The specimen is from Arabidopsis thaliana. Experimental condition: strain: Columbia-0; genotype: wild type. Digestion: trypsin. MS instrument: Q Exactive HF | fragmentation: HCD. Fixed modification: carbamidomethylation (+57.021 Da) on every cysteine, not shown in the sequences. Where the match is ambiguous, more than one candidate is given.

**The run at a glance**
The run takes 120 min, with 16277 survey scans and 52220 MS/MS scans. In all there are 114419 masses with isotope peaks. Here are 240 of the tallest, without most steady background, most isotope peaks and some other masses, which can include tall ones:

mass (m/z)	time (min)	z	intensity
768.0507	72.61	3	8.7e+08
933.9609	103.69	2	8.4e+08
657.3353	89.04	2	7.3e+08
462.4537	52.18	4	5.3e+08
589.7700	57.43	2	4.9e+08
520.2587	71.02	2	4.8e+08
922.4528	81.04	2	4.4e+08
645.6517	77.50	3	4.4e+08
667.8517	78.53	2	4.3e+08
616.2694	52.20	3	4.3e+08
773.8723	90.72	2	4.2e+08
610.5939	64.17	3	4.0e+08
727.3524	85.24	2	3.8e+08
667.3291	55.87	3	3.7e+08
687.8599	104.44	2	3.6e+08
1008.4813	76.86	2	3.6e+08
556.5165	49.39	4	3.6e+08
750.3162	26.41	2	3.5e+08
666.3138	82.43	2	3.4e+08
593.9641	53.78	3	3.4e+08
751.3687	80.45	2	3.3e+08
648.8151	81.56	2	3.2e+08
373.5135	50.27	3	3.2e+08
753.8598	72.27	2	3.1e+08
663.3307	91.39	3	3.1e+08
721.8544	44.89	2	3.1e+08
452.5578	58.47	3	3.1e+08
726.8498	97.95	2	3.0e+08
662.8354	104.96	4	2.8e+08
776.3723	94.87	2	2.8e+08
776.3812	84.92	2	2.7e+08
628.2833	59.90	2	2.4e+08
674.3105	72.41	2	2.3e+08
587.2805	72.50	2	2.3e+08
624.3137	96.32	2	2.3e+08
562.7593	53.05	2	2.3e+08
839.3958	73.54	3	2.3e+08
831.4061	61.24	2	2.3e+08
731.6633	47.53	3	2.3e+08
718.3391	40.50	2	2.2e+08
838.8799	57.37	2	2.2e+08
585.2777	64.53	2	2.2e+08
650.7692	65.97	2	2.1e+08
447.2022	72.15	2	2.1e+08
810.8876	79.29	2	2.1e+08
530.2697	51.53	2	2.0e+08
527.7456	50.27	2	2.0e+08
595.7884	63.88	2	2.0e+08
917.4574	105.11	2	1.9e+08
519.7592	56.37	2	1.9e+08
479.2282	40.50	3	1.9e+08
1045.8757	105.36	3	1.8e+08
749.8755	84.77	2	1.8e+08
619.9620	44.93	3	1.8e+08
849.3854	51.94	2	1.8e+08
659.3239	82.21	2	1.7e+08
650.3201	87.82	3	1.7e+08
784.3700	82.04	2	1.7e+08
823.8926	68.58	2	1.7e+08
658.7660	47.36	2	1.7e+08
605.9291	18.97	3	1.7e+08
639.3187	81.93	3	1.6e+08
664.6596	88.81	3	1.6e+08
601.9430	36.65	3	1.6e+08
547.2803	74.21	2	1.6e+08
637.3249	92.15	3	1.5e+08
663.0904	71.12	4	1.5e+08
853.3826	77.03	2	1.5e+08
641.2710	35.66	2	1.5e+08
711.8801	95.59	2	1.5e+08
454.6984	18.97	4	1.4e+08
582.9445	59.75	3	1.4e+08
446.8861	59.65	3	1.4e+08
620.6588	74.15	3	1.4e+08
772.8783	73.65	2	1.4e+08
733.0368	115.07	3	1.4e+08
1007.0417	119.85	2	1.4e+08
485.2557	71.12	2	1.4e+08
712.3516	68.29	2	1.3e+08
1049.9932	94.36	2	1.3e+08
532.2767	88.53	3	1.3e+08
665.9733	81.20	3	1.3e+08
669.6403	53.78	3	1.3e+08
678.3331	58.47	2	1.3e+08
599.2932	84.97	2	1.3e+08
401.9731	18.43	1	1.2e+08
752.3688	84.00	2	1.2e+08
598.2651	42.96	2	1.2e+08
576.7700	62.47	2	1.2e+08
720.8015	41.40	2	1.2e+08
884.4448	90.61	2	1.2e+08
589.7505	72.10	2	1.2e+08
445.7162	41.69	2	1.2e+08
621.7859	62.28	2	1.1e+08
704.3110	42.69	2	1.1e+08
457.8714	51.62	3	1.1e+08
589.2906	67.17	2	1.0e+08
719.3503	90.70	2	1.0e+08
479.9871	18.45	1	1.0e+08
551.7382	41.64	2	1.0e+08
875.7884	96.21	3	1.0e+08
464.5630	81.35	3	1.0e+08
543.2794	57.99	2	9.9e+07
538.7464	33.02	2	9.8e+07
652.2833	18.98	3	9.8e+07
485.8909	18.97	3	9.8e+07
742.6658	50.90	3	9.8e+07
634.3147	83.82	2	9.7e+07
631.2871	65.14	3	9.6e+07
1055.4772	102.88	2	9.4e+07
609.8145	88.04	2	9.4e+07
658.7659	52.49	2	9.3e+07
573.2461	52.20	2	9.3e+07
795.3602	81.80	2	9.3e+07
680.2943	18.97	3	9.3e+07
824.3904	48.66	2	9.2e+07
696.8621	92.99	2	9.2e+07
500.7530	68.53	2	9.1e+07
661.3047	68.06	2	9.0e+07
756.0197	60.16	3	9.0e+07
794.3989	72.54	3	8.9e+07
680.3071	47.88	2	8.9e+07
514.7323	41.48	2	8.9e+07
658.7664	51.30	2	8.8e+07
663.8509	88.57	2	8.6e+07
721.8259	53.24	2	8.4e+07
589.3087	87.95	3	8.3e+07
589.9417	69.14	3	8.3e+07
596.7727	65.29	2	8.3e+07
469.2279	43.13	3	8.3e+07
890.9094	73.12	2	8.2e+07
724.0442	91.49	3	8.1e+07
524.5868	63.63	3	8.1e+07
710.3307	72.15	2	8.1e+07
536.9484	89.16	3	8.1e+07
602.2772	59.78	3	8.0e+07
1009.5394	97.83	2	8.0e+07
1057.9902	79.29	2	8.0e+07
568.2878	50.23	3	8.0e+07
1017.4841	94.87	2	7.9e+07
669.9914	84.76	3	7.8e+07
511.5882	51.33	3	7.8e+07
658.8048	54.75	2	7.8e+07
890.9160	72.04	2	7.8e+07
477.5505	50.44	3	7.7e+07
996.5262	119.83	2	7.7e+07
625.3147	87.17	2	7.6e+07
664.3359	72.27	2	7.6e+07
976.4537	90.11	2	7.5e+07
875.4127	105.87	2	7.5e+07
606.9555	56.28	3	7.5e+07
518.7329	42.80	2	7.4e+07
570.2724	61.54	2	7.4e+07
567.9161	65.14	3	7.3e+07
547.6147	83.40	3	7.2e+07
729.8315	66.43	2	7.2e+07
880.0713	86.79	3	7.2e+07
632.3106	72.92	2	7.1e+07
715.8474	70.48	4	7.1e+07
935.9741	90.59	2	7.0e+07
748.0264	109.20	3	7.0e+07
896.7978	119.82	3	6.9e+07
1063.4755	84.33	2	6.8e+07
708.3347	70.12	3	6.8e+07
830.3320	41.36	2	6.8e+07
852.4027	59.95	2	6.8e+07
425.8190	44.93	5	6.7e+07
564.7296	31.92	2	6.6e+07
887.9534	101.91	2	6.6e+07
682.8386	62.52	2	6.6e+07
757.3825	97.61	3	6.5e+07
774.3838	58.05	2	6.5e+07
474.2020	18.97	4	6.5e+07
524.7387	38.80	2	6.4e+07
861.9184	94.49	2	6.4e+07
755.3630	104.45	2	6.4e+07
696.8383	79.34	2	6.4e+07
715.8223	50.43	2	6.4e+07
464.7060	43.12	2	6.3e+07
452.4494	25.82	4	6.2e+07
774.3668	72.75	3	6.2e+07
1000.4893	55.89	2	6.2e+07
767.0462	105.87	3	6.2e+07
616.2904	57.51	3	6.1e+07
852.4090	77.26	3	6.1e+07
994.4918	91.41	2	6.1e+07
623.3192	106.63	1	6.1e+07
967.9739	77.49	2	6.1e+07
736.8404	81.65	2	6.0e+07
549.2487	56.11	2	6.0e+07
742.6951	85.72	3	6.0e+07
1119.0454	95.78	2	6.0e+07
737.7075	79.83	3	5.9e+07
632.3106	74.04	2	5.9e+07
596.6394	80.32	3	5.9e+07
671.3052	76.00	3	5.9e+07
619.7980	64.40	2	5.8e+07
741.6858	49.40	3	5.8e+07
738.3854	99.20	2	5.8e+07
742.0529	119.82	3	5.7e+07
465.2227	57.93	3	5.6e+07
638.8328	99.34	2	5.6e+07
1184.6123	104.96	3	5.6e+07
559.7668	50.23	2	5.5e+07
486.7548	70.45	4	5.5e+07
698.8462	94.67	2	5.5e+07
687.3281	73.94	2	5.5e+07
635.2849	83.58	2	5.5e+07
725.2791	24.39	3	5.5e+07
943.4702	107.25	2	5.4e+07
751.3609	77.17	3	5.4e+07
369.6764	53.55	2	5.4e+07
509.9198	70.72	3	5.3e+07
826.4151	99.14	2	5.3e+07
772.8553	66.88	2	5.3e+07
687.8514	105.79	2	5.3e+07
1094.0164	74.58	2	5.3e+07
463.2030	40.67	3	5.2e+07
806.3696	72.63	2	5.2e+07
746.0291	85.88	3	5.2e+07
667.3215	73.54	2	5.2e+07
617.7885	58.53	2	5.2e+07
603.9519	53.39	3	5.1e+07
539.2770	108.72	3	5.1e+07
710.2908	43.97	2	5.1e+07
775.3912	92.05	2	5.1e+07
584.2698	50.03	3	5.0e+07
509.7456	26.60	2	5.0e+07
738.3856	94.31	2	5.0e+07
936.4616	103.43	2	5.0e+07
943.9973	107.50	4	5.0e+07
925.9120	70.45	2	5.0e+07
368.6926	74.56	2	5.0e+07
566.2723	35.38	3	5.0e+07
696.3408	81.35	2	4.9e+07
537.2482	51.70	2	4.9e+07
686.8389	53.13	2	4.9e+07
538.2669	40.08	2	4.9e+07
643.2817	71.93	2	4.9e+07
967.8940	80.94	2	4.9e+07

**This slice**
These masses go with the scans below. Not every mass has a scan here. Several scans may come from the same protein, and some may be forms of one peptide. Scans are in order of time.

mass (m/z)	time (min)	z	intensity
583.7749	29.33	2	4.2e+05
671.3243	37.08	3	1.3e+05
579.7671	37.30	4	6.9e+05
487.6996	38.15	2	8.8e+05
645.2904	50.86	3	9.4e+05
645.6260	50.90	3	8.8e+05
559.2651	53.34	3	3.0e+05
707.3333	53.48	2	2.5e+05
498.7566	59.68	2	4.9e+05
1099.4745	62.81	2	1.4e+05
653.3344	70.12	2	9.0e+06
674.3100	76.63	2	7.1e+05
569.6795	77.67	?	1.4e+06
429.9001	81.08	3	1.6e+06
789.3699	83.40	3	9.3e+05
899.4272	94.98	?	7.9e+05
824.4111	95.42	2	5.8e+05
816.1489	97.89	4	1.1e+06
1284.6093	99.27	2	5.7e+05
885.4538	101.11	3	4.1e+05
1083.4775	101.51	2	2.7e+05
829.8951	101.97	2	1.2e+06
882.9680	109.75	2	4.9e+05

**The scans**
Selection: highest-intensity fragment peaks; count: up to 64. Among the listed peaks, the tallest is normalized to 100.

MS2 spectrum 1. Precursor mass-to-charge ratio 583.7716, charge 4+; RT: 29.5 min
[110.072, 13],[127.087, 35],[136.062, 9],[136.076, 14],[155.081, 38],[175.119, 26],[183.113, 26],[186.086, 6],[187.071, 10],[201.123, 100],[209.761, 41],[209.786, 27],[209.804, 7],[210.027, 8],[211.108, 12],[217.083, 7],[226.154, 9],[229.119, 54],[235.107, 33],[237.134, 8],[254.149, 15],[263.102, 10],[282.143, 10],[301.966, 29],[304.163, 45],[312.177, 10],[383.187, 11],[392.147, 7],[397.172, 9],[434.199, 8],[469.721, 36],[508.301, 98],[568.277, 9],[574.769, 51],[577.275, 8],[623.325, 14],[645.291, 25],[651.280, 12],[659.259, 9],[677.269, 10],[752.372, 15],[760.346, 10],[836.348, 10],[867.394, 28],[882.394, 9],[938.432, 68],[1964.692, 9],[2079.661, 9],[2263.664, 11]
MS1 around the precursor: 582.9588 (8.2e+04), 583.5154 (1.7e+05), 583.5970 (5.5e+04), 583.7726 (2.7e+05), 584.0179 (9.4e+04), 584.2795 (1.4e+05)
Peptide candidates:
#1 GPVEGQPM(+15.99)DVEENKKEEDER selected as M+1: probable
Assignments: 127.087 (a_2); 155.081 (b_2); 175.119 (y_1); 226.154 (a_3); 254.149 (b_3); 304.163 (y_2); 383.187 (b_4); 568.277 (b_6); 659.259 (y_5-H2O); 677.269 (y_5); 760.346 (y_12++); 882.394 (y_14++)

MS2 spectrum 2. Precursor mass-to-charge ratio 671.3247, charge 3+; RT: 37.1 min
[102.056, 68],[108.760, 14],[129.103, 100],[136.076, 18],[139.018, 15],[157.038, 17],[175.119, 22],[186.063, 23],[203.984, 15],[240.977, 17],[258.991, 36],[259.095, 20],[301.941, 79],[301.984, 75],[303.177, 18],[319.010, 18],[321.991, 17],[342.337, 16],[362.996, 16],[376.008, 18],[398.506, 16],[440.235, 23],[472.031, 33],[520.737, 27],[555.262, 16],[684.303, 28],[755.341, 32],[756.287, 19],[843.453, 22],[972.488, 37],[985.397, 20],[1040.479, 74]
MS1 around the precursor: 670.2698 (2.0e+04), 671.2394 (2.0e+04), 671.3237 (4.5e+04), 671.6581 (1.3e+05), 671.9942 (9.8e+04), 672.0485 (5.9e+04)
Peptide candidates:
#1 KIETIEEEPSTAEDHQR: confident
Assignments: 102.056 (Imm-E); 175.119 (y_1); 303.177 (y_2); 440.235 (y_3); 520.737 (y_9++); 555.262 (y_4); 684.303 (y_5); 755.341 (y_6); 843.453 (b_7); 972.488 (b_8); 1040.479 (y_9)

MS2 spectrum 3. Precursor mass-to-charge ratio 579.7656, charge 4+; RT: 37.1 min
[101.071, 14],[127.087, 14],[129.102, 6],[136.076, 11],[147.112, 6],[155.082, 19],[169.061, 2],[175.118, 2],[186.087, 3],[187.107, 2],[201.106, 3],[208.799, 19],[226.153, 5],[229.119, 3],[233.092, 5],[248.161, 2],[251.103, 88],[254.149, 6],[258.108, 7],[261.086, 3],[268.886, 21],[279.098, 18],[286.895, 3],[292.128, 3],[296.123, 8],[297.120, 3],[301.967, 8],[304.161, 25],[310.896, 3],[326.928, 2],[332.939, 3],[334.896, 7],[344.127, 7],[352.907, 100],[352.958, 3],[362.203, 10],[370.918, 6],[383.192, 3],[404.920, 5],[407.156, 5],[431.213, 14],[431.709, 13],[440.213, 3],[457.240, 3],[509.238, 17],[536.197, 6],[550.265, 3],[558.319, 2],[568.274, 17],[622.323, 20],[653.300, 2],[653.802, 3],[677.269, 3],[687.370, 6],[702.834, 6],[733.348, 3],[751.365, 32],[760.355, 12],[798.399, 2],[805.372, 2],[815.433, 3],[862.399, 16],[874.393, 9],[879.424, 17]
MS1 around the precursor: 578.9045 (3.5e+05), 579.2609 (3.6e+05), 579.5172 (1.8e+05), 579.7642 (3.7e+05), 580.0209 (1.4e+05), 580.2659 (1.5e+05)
Peptide candidates:
#1 GPVEGQPMDVEENKKEEDER selected as M+1: confident
Assignments: 101.071 (Imm-Q); 127.087 (a_2); 155.082 (b_2); 175.118 (y_1); 226.153 (a_3); 254.149 (b_3); 304.161 (y_2); 383.192 (b_4); 440.213 (b_5); 550.265 (b_6-H2O); 568.274 (b_6); 653.300 (y_10++); 653.802 (y_10++ isotope); 677.269 (y_5); 702.834 (y_11++); 760.355 (y_12++); 805.372 (y_6); 874.393 (y_14++)

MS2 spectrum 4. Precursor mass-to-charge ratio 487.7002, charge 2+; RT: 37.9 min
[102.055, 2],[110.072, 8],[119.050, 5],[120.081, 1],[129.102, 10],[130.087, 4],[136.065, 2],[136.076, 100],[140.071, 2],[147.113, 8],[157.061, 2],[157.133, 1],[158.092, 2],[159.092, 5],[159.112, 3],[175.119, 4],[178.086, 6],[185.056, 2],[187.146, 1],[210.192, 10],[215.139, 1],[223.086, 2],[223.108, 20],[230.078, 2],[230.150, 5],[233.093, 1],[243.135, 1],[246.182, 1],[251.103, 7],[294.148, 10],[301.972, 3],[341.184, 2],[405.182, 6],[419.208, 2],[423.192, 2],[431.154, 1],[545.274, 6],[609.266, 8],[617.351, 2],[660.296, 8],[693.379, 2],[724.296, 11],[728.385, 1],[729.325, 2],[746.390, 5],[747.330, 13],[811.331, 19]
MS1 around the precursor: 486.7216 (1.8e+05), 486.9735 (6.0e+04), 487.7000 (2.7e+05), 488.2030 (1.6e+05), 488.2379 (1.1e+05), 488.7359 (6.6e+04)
Peptide candidates:
#1 YSDWEM(+15.99)K: confident
Assignments: 102.055 (Imm-E); 129.102 (y_1-H2O); 130.087 (y_1-NH3); 136.076 (Imm-Y); 147.113 (y_1); 159.092 (Imm-W); 223.108 (a_2); 230.150 (y_2-CH4SO); 233.093 (b_2-H2O); 251.103 (b_2); 294.148 (y_2); 405.182 (y_3-H2O); 423.192 (y_3); 431.154 (internal DWE); 545.274 (y_4-CH4SO); 609.266 (y_4); 660.296 (y_5-CH4SO); 724.296 (y_5); 747.330 (y_6-CH4SO); 811.331 (y_6)

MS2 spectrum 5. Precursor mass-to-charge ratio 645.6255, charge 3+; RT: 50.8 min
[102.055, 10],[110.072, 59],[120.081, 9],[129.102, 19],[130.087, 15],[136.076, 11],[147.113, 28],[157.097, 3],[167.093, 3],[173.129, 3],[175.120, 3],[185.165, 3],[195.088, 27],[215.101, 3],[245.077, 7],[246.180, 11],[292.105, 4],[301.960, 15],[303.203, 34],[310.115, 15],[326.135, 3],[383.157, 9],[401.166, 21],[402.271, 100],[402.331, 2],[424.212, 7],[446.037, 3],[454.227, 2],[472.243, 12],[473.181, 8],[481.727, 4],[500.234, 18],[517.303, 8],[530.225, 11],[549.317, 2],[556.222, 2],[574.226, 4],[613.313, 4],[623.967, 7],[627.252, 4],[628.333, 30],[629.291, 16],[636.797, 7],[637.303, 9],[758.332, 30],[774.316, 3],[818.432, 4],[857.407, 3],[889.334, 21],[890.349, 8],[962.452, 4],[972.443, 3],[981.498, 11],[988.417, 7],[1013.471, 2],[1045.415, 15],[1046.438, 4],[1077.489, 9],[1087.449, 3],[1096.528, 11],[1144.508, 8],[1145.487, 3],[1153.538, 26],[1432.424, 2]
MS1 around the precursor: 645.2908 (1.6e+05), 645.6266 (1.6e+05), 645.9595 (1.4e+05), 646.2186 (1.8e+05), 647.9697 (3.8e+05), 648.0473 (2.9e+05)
Peptide candidates:
#1 REEDVEVDDSFYM(+15.99)RK selected as M+1: confident
Assignments: 102.055 (Imm-E); 120.081 (Imm-F); 129.102 (y_1-H2O); 130.087 (y_1-NH3); 136.076 (Imm-Y); 147.113 (y_1); 424.212 (y_6++); 481.727 (y_7++); 530.225 (b_4); 549.317 (y_4-CH4SO); 613.313 (y_4); 629.291 (b_5); 758.332 (b_6); 857.407 (b_7); 962.452 (y_7); 972.443 (b_8); 1013.471 (y_8-CH4SO); 1087.449 (b_9)

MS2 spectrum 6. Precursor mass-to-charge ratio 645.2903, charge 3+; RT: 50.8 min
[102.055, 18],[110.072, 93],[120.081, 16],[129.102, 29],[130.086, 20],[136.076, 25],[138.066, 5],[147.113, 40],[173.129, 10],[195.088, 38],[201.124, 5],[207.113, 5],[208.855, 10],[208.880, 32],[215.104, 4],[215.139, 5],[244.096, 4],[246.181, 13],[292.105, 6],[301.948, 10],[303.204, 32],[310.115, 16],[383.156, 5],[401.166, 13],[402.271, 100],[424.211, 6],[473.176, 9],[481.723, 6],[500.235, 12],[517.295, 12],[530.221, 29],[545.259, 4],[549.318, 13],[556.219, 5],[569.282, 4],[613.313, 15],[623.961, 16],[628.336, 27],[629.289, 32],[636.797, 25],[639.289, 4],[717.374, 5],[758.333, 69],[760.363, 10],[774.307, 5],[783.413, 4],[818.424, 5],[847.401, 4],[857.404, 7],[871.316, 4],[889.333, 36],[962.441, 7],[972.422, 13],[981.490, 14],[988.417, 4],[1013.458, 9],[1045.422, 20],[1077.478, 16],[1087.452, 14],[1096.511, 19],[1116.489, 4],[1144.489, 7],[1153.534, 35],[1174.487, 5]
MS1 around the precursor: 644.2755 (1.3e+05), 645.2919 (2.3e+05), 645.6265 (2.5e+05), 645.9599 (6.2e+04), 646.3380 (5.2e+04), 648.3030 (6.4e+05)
Peptide candidates:
#1 REEDVEVDDSFYM(+15.99)RK: confident
Assignments: 102.055 (Imm-E); 120.081 (Imm-F); 129.102 (y_1-H2O); 130.086 (y_1-NH3); 136.076 (Imm-Y); 147.113 (y_1); 424.211 (y_6++); 481.723 (y_7++); 530.221 (b_4); 549.318 (y_4-CH4SO); 613.313 (y_4); 623.961 (precursor-CH4SO+++); 629.289 (b_5); 639.289 (precursor-H2O+++); 758.333 (b_6); 783.413 (y_6-CH4SO); 857.404 (b_7); 962.441 (y_7); 972.422 (b_8); 1077.478 (y_8); 1087.452 (b_9); 1174.487 (b_10)

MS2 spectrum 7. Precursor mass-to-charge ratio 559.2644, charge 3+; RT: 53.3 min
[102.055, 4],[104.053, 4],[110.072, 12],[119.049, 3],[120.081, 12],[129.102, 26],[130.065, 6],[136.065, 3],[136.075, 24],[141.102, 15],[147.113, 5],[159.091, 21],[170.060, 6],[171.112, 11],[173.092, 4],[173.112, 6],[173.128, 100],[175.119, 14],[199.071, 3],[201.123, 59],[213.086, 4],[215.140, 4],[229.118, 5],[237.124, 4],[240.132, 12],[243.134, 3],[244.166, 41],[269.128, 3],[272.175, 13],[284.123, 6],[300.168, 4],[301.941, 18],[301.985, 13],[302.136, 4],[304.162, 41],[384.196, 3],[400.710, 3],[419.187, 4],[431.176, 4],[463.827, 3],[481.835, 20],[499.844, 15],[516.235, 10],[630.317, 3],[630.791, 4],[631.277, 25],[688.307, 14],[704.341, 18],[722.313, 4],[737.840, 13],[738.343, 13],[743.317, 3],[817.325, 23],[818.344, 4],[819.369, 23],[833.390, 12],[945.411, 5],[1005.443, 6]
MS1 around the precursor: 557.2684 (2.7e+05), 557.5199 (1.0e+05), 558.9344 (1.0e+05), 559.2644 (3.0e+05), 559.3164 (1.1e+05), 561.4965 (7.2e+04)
Peptide candidates:
#1 SLVDSVEKGEPDDER selected as M+1: confident
Assignments: 102.055 (Imm-E); 173.128 (a_2); 175.119 (y_1); 201.123 (b_2); 213.086 (internal PD); 229.118 (internal VE); 284.123 (internal GEP); 302.136 (internal VDS); 304.162 (y_2); 419.187 (y_3); 431.176 (internal DSVE); 630.791 (y_11++); 631.277 (y_5); 688.307 (y_12++); 737.840 (y_13++); 738.343 (y_13++ isotope); 817.325 (y_7); 945.411 (y_8)

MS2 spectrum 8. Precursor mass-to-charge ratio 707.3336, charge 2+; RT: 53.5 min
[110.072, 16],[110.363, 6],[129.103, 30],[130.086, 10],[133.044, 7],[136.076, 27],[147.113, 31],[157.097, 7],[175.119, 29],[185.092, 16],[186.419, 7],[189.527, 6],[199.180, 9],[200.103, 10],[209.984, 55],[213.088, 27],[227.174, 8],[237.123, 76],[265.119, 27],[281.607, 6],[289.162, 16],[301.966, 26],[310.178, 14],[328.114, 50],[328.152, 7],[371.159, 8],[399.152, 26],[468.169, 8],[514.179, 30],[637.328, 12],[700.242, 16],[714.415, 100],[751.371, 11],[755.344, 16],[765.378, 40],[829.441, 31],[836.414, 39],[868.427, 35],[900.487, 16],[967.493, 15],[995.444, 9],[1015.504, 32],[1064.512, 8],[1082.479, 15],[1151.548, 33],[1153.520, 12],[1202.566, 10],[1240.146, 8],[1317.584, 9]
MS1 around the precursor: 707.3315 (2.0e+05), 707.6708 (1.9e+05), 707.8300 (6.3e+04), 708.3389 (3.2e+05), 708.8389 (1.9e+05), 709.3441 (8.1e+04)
Peptide candidates:
#1 PDDADADPVETIR: confident
Assignments: 175.119 (y_1); 185.092 (a_2); 213.088 (b_2); 328.114 (b_3); 371.159 (a_4); 399.152 (b_4); 514.179 (b_5); 700.242 (b_7); 714.415 (y_6); 829.441 (y_7); 900.487 (y_8); 1015.504 (y_9)

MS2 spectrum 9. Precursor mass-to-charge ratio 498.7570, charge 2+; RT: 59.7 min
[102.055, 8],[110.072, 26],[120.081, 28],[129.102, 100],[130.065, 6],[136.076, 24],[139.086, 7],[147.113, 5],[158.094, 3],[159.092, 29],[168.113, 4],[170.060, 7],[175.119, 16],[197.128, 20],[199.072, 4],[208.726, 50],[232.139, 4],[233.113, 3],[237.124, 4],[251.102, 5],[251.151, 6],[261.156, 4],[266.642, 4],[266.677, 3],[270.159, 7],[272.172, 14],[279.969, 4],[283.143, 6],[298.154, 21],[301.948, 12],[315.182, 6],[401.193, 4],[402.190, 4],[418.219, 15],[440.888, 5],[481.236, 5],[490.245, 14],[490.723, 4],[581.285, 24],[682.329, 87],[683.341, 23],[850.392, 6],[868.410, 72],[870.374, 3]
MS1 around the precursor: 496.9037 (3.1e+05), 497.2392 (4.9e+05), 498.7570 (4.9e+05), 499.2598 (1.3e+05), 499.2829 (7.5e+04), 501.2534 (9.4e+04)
Peptide candidates:
#1 KWTYWGR: confident
Assignments: 136.076 (Imm-Y); 158.094 (y_1-NH3); 159.092 (Imm-W); 175.119 (y_1); 232.139 (y_2); 298.154 (b_2-NH3); 315.182 (b_2); 401.193 (y_3-NH3); 418.219 (y_3); 490.245 (precursor-NH3++); 581.285 (y_4); 682.329 (y_5); 850.392 (y_6-H2O); 868.410 (y_6)

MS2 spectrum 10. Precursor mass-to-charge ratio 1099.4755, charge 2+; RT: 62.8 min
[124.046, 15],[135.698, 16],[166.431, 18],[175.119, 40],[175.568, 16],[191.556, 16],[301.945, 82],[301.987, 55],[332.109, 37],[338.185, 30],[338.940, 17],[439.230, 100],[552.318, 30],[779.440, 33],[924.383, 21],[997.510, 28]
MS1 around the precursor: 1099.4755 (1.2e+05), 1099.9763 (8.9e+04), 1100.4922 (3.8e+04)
Peptide candidates:
#1 SDEYSQDM(+15.99)TQAM(+15.99)GAVLTYR: probable
Assignments: 175.119 (y_1); 332.109 (b_3); 338.185 (y_2); 439.230 (y_3); 552.318 (y_4); 779.440 (y_7); 997.510 (y_9)

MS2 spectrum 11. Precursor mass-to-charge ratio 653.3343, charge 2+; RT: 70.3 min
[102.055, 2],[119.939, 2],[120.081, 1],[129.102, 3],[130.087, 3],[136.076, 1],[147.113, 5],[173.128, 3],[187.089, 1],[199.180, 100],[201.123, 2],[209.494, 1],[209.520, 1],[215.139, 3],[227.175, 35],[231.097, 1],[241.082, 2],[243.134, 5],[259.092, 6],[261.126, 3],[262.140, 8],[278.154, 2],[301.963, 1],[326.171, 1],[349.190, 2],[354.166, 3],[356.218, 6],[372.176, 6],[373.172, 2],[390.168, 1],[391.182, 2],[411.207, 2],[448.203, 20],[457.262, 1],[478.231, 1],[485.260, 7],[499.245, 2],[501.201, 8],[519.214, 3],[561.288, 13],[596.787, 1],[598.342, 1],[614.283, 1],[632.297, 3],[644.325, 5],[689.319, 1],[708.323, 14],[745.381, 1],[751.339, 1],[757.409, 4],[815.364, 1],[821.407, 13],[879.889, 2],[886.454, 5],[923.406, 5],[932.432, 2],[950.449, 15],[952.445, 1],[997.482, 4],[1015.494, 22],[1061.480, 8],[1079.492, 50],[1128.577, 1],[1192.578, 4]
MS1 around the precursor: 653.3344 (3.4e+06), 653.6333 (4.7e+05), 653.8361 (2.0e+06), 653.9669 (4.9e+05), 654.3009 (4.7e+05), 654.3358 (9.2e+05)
Peptide candidates:
#1 LIEEIM(+15.99)IGEDK: confident
Assignments: 102.055 (Imm-E); 129.102 (y_1-H2O); 130.087 (y_1-NH3); 147.113 (y_1); 199.180 (a_2); 215.139 (internal IE-CO); 227.175 (b_2); 231.097 (internal EE-CO); 241.082 (internal EE-H2O); 243.134 (internal IE); 259.092 (internal EE); 261.126 (internal IM(+15.99)); 262.140 (y_2); 354.166 (internal IEE-H2O); 356.218 (b_3); 372.176 (internal IEE); 373.172 (y_3-H2O); 390.168 (internal EIM(+15.99)); 391.182 (y_3); 411.207 (y_7++); 448.203 (y_4); 457.262 (a_4); 485.260 (b_4); 519.214 (internal EEIM(+15.99)); 561.288 (y_5); 596.787 (y_10++); 598.342 (b_5); 644.325 (precursor-H2O++); 708.323 (y_6); 745.381 (b_6); 757.409 (y_7-CH4SO); 821.407 (y_7); 886.454 (y_8-CH4SO); 932.432 (y_8-H2O); 950.449 (y_8); 1015.494 (y_9-CH4SO); 1061.480 (y_9-H2O); 1079.492 (y_9); 1128.577 (y_10-CH4SO); 1192.578 (y_10)

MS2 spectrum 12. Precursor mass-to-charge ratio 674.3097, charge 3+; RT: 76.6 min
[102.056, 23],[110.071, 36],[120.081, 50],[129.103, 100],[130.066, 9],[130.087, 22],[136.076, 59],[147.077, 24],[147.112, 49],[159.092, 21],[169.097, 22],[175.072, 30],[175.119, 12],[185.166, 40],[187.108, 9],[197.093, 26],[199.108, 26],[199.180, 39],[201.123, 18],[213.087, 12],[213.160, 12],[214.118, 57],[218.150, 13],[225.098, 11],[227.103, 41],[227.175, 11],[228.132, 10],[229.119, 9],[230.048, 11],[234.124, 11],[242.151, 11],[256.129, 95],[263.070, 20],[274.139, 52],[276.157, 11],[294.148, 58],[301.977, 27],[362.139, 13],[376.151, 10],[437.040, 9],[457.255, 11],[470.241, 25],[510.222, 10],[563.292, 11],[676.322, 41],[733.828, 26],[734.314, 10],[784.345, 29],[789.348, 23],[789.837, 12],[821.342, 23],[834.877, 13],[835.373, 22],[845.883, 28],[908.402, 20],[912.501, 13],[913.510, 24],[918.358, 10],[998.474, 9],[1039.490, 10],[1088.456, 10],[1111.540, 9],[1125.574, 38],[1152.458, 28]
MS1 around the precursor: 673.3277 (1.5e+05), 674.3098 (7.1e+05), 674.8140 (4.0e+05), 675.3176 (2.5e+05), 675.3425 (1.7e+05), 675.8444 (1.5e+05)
Peptide candidates: no peptide assigned

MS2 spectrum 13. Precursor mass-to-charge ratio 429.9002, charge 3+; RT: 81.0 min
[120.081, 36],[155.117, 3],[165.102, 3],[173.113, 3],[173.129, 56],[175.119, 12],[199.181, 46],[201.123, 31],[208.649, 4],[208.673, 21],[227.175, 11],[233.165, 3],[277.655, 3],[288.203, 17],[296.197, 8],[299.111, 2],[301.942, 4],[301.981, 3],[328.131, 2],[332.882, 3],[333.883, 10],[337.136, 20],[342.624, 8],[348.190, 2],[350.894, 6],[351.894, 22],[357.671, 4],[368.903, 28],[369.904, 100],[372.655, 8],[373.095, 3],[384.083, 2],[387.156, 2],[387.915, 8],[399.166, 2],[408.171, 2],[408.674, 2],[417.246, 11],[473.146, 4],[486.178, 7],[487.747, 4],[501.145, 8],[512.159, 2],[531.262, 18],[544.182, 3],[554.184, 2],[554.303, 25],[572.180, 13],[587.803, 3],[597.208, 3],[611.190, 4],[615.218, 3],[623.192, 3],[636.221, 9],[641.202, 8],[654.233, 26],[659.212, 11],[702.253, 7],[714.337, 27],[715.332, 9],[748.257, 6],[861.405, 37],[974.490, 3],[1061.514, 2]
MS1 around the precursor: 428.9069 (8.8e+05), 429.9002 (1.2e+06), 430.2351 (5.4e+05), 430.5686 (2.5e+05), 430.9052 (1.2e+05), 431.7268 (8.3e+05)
Peptide candidates:
#1 ILSLFCHELR: confident
Assignments: 120.081 (Imm-F); 175.119 (y_1); 199.181 (a_2); 227.175 (b_2); 277.655 (y_4++); 288.203 (y_2); 296.197 (b_3-H2O); 348.190 (internal SLF); 357.671 (y_5++); 417.246 (y_3); 487.747 (y_7++); 531.262 (y_8++); 554.303 (y_4); 587.803 (y_9++); 714.337 (y_5); 861.405 (y_6); 974.490 (y_7); 1061.514 (y_8)

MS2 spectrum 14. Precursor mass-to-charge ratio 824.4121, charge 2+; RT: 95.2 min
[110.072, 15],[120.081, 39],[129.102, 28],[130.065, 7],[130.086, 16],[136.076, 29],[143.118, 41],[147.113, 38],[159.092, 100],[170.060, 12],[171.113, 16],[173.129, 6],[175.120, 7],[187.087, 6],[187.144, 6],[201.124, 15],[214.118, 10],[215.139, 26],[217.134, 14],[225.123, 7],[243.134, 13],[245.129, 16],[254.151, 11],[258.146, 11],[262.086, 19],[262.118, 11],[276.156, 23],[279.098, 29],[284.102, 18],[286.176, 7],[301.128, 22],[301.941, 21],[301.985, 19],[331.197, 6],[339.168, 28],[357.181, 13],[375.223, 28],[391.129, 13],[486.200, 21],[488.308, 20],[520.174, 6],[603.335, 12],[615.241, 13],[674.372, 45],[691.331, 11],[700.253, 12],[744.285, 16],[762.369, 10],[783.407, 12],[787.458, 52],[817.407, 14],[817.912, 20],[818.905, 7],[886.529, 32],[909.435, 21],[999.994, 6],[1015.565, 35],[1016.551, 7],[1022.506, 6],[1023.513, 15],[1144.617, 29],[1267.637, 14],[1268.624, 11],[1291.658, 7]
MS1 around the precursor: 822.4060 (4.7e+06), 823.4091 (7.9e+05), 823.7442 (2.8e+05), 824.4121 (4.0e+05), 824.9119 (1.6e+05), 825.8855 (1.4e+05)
Peptide candidates:
#1 ELNM(+15.99)EEVIADIVEK: confident
Assignments: 129.102 (y_1-H2O); 130.086 (y_1-NH3); 147.113 (y_1); 215.139 (a_2); 225.123 (b_2-H2O); 243.134 (b_2); 258.146 (y_2-H2O); 262.086 (internal NM(+15.99)); 276.156 (y_2); 339.168 (b_3-H2O); 357.181 (b_3); 375.223 (y_3); 391.129 (internal NM(+15.99)E); 486.200 (b_4-H2O); 488.308 (y_4); 520.174 (internal NM(+15.99)EE); 603.335 (y_5); 615.241 (b_5-H2O); 674.372 (y_6); 744.285 (b_6-H2O); 787.458 (y_7); 886.529 (y_8); 1015.565 (y_9); 1144.617 (y_10); 1291.658 (y_11)

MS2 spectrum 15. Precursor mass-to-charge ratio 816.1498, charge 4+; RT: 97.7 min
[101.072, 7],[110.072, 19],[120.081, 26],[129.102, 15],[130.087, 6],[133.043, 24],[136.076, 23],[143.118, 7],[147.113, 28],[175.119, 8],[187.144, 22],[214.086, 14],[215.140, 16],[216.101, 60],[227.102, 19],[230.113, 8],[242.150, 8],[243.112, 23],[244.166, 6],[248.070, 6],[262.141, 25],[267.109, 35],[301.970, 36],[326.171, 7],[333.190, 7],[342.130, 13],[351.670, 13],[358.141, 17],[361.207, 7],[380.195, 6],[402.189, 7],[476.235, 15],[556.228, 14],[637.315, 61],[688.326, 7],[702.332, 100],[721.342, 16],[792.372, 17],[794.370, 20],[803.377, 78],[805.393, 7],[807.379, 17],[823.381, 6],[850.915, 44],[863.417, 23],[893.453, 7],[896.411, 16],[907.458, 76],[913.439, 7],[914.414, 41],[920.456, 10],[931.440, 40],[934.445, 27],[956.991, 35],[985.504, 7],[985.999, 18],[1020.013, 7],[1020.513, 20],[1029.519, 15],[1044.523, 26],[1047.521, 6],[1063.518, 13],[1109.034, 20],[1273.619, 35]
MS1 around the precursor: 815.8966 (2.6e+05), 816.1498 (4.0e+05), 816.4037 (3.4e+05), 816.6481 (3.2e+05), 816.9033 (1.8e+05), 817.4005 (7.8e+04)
Peptide candidates:
#1 HELGMNYNFIRPDLIVGSCLQTPEDVDK selected as M+1: confident
Assignments: 101.072 (Imm-Q); 110.072 (Imm-H); 120.081 (Imm-F); 129.102 (y_1-H2O); 130.087 (y_1-NH3); 133.043 (Imm-C(cam)); 136.076 (Imm-Y); 147.113 (y_1); 227.102 (internal PE); 230.113 (internal QT); 242.150 (internal LQ); 248.070 (internal SC); 262.141 (y_2); 267.109 (b_2); 326.171 (internal PDL); 342.130 (internal PED); 351.670 (y_6++); 361.207 (y_3); 380.195 (b_3); 402.189 (y_7++); 476.235 (y_4); 556.228 (internal PEDVD); 688.326 (b_11++); 702.332 (y_6); 794.370 (b_13++); 803.377 (y_7); 850.915 (b_14++); 907.458 (b_15++); 914.414 (y_8-NH3); 931.440 (y_8); 956.991 (b_16++); 985.504 (b_17++); 985.999 (b_17++ isotope); 1020.013 (b_18-H2O++); 1020.513 (b_18-NH3++); 1044.523 (y_9); 1109.034 (b_19++)

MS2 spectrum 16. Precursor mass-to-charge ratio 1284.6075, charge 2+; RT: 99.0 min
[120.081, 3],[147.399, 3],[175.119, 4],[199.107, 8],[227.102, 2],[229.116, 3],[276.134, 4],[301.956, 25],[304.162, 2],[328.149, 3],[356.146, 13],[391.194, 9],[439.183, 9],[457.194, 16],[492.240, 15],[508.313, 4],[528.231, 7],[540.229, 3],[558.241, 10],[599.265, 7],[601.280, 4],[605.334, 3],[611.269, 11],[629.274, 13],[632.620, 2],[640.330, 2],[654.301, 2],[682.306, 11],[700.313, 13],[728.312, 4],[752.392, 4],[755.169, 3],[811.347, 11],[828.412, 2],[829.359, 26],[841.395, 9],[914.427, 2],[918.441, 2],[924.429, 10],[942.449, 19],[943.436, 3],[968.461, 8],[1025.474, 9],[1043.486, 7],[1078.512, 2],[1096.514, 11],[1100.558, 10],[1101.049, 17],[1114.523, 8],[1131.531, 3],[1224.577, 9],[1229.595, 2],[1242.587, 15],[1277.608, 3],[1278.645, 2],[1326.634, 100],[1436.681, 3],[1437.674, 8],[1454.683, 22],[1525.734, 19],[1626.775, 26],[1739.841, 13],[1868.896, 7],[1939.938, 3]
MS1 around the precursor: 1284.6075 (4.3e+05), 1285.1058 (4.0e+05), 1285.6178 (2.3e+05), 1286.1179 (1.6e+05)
Peptide candidates:
#1 TPEETAAELTAQPNFSEFITSER: confident
Assignments: 120.081 (Imm-F); 175.119 (y_1); 199.107 (b_2); 227.102 (internal PE); 304.162 (y_2); 328.149 (b_3); 356.146 (internal PEE); 391.194 (y_3); 439.183 (b_4-H2O); 457.194 (b_4); 492.240 (y_4); 528.231 (internal PEETA); 540.229 (b_5-H2O); 558.241 (b_5); 599.265 (internal PEETAA); 601.280 (a_6); 605.334 (y_5); 611.269 (b_6-H2O); 629.274 (b_6); 682.306 (b_7-H2O); 700.313 (b_7); 752.392 (y_6); 811.347 (b_8-H2O); 829.359 (b_8); 924.429 (b_9-H2O); 942.449 (b_9); 968.461 (y_8); 1025.474 (b_10-H2O); 1043.486 (b_10); 1096.514 (b_11-H2O); 1114.523 (b_11); 1224.577 (b_12-H2O); 1229.595 (y_10); 1242.587 (b_12); 1326.634 (y_11); 1437.674 (y_12-NH3); 1454.683 (y_12); 1525.734 (y_13); 1626.775 (y_14); 1739.841 (y_15); 1868.896 (y_16); 1939.938 (y_17)

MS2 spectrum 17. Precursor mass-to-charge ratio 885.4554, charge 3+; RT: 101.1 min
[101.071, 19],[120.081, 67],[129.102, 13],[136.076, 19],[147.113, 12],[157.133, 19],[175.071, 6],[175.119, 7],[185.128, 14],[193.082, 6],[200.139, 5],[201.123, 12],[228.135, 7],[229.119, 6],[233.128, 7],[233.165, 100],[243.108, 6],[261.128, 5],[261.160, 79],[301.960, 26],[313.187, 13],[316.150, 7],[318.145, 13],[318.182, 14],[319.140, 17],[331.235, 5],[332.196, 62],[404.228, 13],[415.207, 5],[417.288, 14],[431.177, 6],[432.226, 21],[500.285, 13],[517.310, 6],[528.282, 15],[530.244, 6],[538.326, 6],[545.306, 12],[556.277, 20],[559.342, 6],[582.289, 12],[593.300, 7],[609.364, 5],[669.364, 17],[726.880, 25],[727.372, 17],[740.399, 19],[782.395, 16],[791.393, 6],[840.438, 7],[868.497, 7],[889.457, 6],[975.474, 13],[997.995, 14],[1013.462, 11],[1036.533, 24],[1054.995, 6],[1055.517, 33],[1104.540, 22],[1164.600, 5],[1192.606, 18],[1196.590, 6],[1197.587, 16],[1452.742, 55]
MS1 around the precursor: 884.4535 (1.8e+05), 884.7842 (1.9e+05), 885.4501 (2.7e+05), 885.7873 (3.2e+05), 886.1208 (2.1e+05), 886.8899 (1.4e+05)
Peptide candidates:
#1 IFGNIDSLDVQPYGVFVEEEQKK: probable
Assignments: 101.071 (Imm-Q); 120.081 (Imm-F); 129.102 (y_1-H2O); 136.076 (Imm-Y); 147.113 (y_1); 200.139 (internal NI-CO); 201.123 (internal SL); 228.135 (internal NI); 229.119 (internal ID); 233.165 (a_2); 261.160 (b_2); 316.150 (internal IDS); 318.145 (internal PYG); 318.182 (b_3); 319.140 (internal FGN); 404.228 (a_4); 431.177 (internal DSLD); 432.226 (b_4); 517.310 (a_5); 528.282 (b_5-NH3); 545.306 (b_5); 726.880 (y_12++); 782.395 (y_13-NH3++); 840.438 (y_14++); 889.457 (y_7); 975.474 (b_9); 997.995 (y_17++); 1036.533 (y_8); 1055.517 (y_18++); 1192.606 (y_10); 1197.587 (y_21++); 1452.742 (y_12)

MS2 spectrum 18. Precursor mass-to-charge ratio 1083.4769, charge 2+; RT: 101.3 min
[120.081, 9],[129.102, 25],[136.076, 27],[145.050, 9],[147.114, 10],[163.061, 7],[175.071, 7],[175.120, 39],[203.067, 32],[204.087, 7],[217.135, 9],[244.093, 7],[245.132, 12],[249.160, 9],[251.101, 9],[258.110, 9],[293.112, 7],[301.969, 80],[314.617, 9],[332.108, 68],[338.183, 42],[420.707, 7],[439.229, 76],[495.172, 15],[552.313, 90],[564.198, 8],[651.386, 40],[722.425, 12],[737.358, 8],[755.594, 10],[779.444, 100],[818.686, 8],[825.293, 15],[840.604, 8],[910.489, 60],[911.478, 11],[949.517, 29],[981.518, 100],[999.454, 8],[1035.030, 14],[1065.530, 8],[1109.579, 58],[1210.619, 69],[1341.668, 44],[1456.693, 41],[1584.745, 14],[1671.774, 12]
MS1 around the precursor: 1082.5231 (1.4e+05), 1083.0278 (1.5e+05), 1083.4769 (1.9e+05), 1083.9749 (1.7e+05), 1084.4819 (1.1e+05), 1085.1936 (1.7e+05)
Relative to scan 10, this peptide measures about 32.00 Da lighter. Shared peaks include scan 10's b_3, y_1, y_2, y_3, y_4 and y_7.
Peptide candidates:
#1 SDEYSQDMTQAMGAVLTYR: confident
Assignments: 136.076 (Imm-Y); 175.071 (a_2); 175.120 (y_1); 203.067 (b_2); 244.093 (internal QD); 251.101 (internal YS); 293.112 (internal EY); 332.108 (b_3); 338.183 (y_2); 439.229 (y_3); 495.172 (b_4); 552.313 (y_4); 564.198 (b_5-H2O); 651.386 (y_5); 722.425 (y_6); 779.444 (y_7); 825.293 (b_7); 910.489 (y_8); 981.518 (y_9); 1109.579 (y_10); 1210.619 (y_11); 1341.668 (y_12); 1456.693 (y_13); 1584.745 (y_14); 1671.774 (y_15)

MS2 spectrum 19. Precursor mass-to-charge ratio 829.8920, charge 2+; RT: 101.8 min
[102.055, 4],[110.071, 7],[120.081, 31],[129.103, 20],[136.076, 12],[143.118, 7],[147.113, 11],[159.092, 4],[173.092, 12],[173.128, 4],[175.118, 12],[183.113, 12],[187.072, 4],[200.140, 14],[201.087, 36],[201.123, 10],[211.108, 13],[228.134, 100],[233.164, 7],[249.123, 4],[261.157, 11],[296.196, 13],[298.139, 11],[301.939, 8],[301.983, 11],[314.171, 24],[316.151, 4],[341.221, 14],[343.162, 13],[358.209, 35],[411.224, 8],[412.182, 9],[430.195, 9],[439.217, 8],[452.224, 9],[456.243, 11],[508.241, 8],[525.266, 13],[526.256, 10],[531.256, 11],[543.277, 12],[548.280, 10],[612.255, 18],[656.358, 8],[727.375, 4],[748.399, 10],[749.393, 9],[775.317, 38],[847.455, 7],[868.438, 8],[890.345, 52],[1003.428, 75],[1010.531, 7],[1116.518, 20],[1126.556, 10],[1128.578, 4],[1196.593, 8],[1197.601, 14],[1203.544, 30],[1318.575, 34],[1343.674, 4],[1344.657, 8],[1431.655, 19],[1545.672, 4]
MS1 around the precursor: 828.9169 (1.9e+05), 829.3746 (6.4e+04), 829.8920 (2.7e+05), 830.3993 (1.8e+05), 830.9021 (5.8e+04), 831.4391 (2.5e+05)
Peptide candidates:
#1 INLDSILDYCYNR: probable
Assignments: 136.076 (Imm-Y); 173.128 (internal SI-CO); 175.118 (y_1); 183.113 (internal SI-H2O); 200.140 (a_2); 201.123 (internal SI); 211.108 (b_2-NH3); 228.134 (b_2); 298.139 (internal LDS-H2O); 316.151 (internal LDS); 341.221 (b_3); 343.162 (internal NLD); 430.195 (internal NLDS); 439.217 (b_4-NH3); 452.224 (y_3); 456.243 (b_4); 525.266 (b_5-H2O); 526.256 (b_5-NH3); 543.277 (b_5); 612.255 (y_4); 656.358 (b_6); 775.317 (y_5); 890.345 (y_6); 1003.428 (y_7); 1116.518 (y_8); 1203.544 (y_9); 1318.575 (y_10); 1431.655 (y_11)

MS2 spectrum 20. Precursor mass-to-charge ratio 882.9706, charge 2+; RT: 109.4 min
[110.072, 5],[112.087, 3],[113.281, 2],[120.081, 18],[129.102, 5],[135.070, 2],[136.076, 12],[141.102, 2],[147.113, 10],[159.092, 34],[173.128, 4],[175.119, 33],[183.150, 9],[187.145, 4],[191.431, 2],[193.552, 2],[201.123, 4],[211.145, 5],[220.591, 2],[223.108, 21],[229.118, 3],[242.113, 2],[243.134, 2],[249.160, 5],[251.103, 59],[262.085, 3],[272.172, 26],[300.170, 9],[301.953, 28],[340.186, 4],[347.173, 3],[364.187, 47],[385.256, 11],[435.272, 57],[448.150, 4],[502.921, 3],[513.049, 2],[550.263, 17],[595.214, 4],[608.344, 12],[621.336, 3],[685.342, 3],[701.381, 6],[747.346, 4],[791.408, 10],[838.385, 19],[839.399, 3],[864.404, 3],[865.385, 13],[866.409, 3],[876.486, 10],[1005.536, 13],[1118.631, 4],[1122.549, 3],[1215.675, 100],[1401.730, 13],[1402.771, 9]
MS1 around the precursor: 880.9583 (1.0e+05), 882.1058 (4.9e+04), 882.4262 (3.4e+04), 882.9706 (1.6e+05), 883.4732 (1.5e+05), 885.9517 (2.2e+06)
Peptide candidates:
#1 SYIWPIESQYLLPR: confident
Assignments: 112.087 (Imm-R-NH3); 136.076 (Imm-Y); 159.092 (Imm-W); 175.119 (y_1); 183.150 (internal PI-CO); 211.145 (internal PI); 223.108 (a_2); 243.134 (internal IE); 251.103 (b_2); 272.172 (y_2); 300.170 (internal IW); 340.186 (internal PIE); 364.187 (b_3); 385.256 (y_3); 550.263 (b_4); 608.344 (y_10++); 701.381 (y_11++); 876.486 (y_7); 1005.536 (y_8); 1118.631 (y_9); 1215.675 (y_10)

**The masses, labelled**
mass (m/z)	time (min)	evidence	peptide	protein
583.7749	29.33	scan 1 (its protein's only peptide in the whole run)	GPVEGQPM(+15.99)DVEENKKEEDER selected as M+1	ECAP (rests on one peptide)
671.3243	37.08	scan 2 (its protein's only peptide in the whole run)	KIETIEEEPSTAEDHQR	AP180 (rests on one peptide)
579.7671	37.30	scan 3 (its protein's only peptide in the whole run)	GPVEGQPMDVEENKKEEDER selected as M+1	ECAP (rests on one peptide)
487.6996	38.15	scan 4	YSDWEM(+15.99)K	At3g62120
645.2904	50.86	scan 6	REEDVEVDDSFYM(+15.99)RK	PYRD
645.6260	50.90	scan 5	REEDVEVDDSFYM(+15.99)RK selected as M+1	PYRD
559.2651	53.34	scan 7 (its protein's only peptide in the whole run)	SLVDSVEKGEPDDER selected as M+1	hypothetical protein (A0A7G2E6L3) (rests on one peptide)
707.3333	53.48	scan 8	PDDADADPVETIR	ABCB19
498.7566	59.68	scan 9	KWTYWGR	At3g62120
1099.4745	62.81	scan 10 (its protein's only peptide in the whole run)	SDEYSQDM(+15.99)TQAM(+15.99)GAVLTYR	hypothetical protein (A0A7G2ETE3) (rests on one peptide)
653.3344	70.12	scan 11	LIEEIM(+15.99)IGEDK	CCT2
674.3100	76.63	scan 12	unknown	-
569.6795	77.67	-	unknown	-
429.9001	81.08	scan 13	ILSLFCHELR	ABCB19
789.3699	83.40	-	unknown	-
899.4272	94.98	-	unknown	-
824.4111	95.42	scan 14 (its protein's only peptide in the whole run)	ELNM(+15.99)EEVIADIVEK	Selenoprotein H (A0A178VR88) (rests on one peptide)
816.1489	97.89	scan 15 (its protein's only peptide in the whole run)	HELGMNYNFIRPDLIVGSCLQTPEDVDK selected as M+1	hypothetical protein (A0A7G2ETE3) (rests on one peptide)
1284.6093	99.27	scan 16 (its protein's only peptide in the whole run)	TPEETAAELTAQPNFSEFITSER	ANTR4 (rests on one peptide)
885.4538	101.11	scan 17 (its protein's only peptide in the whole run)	IFGNIDSLDVQPYGVFVEEEQKK	hypothetical protein (A0A7G2FEF9) (rests on one peptide)
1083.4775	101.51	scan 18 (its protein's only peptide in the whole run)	SDEYSQDMTQAMGAVLTYR	hypothetical protein (A0A7G2ETE3) (rests on one peptide)
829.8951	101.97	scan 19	INLDSILDYCYNR	PYRD
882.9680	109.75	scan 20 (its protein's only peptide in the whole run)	SYIWPIESQYLLPR	GDPDL4 (rests on one peptide)

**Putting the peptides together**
- Scans 4 and 9: 2 peptides of Proline--tRNA ligase, cytoplasmic (At3g62120, Q9M1R2). These scans cover residues 382-388 and 522-528 of its 530 residues.
- Scans 5, 6 and 19: 2 peptides of Riboflavin biosynthesis protein PYRD, chloroplastic (PYRD, Q8GWP5). These scans cover residues 66-80 and 337-349 of its 426 residues.
- Scans 8 and 13: 2 peptides of ABC transporter B family member 19 (ABCB19, Q9LJX0). These scans cover residues 891-900 and 995-1007 of its 1252 residues.
- Scans 10, 15 and 18: 2 peptides of hypothetical protein (AT9943_LOCUS13405, A0A7G2ETE3). These scans cover residues 480-526 of its 772 residues.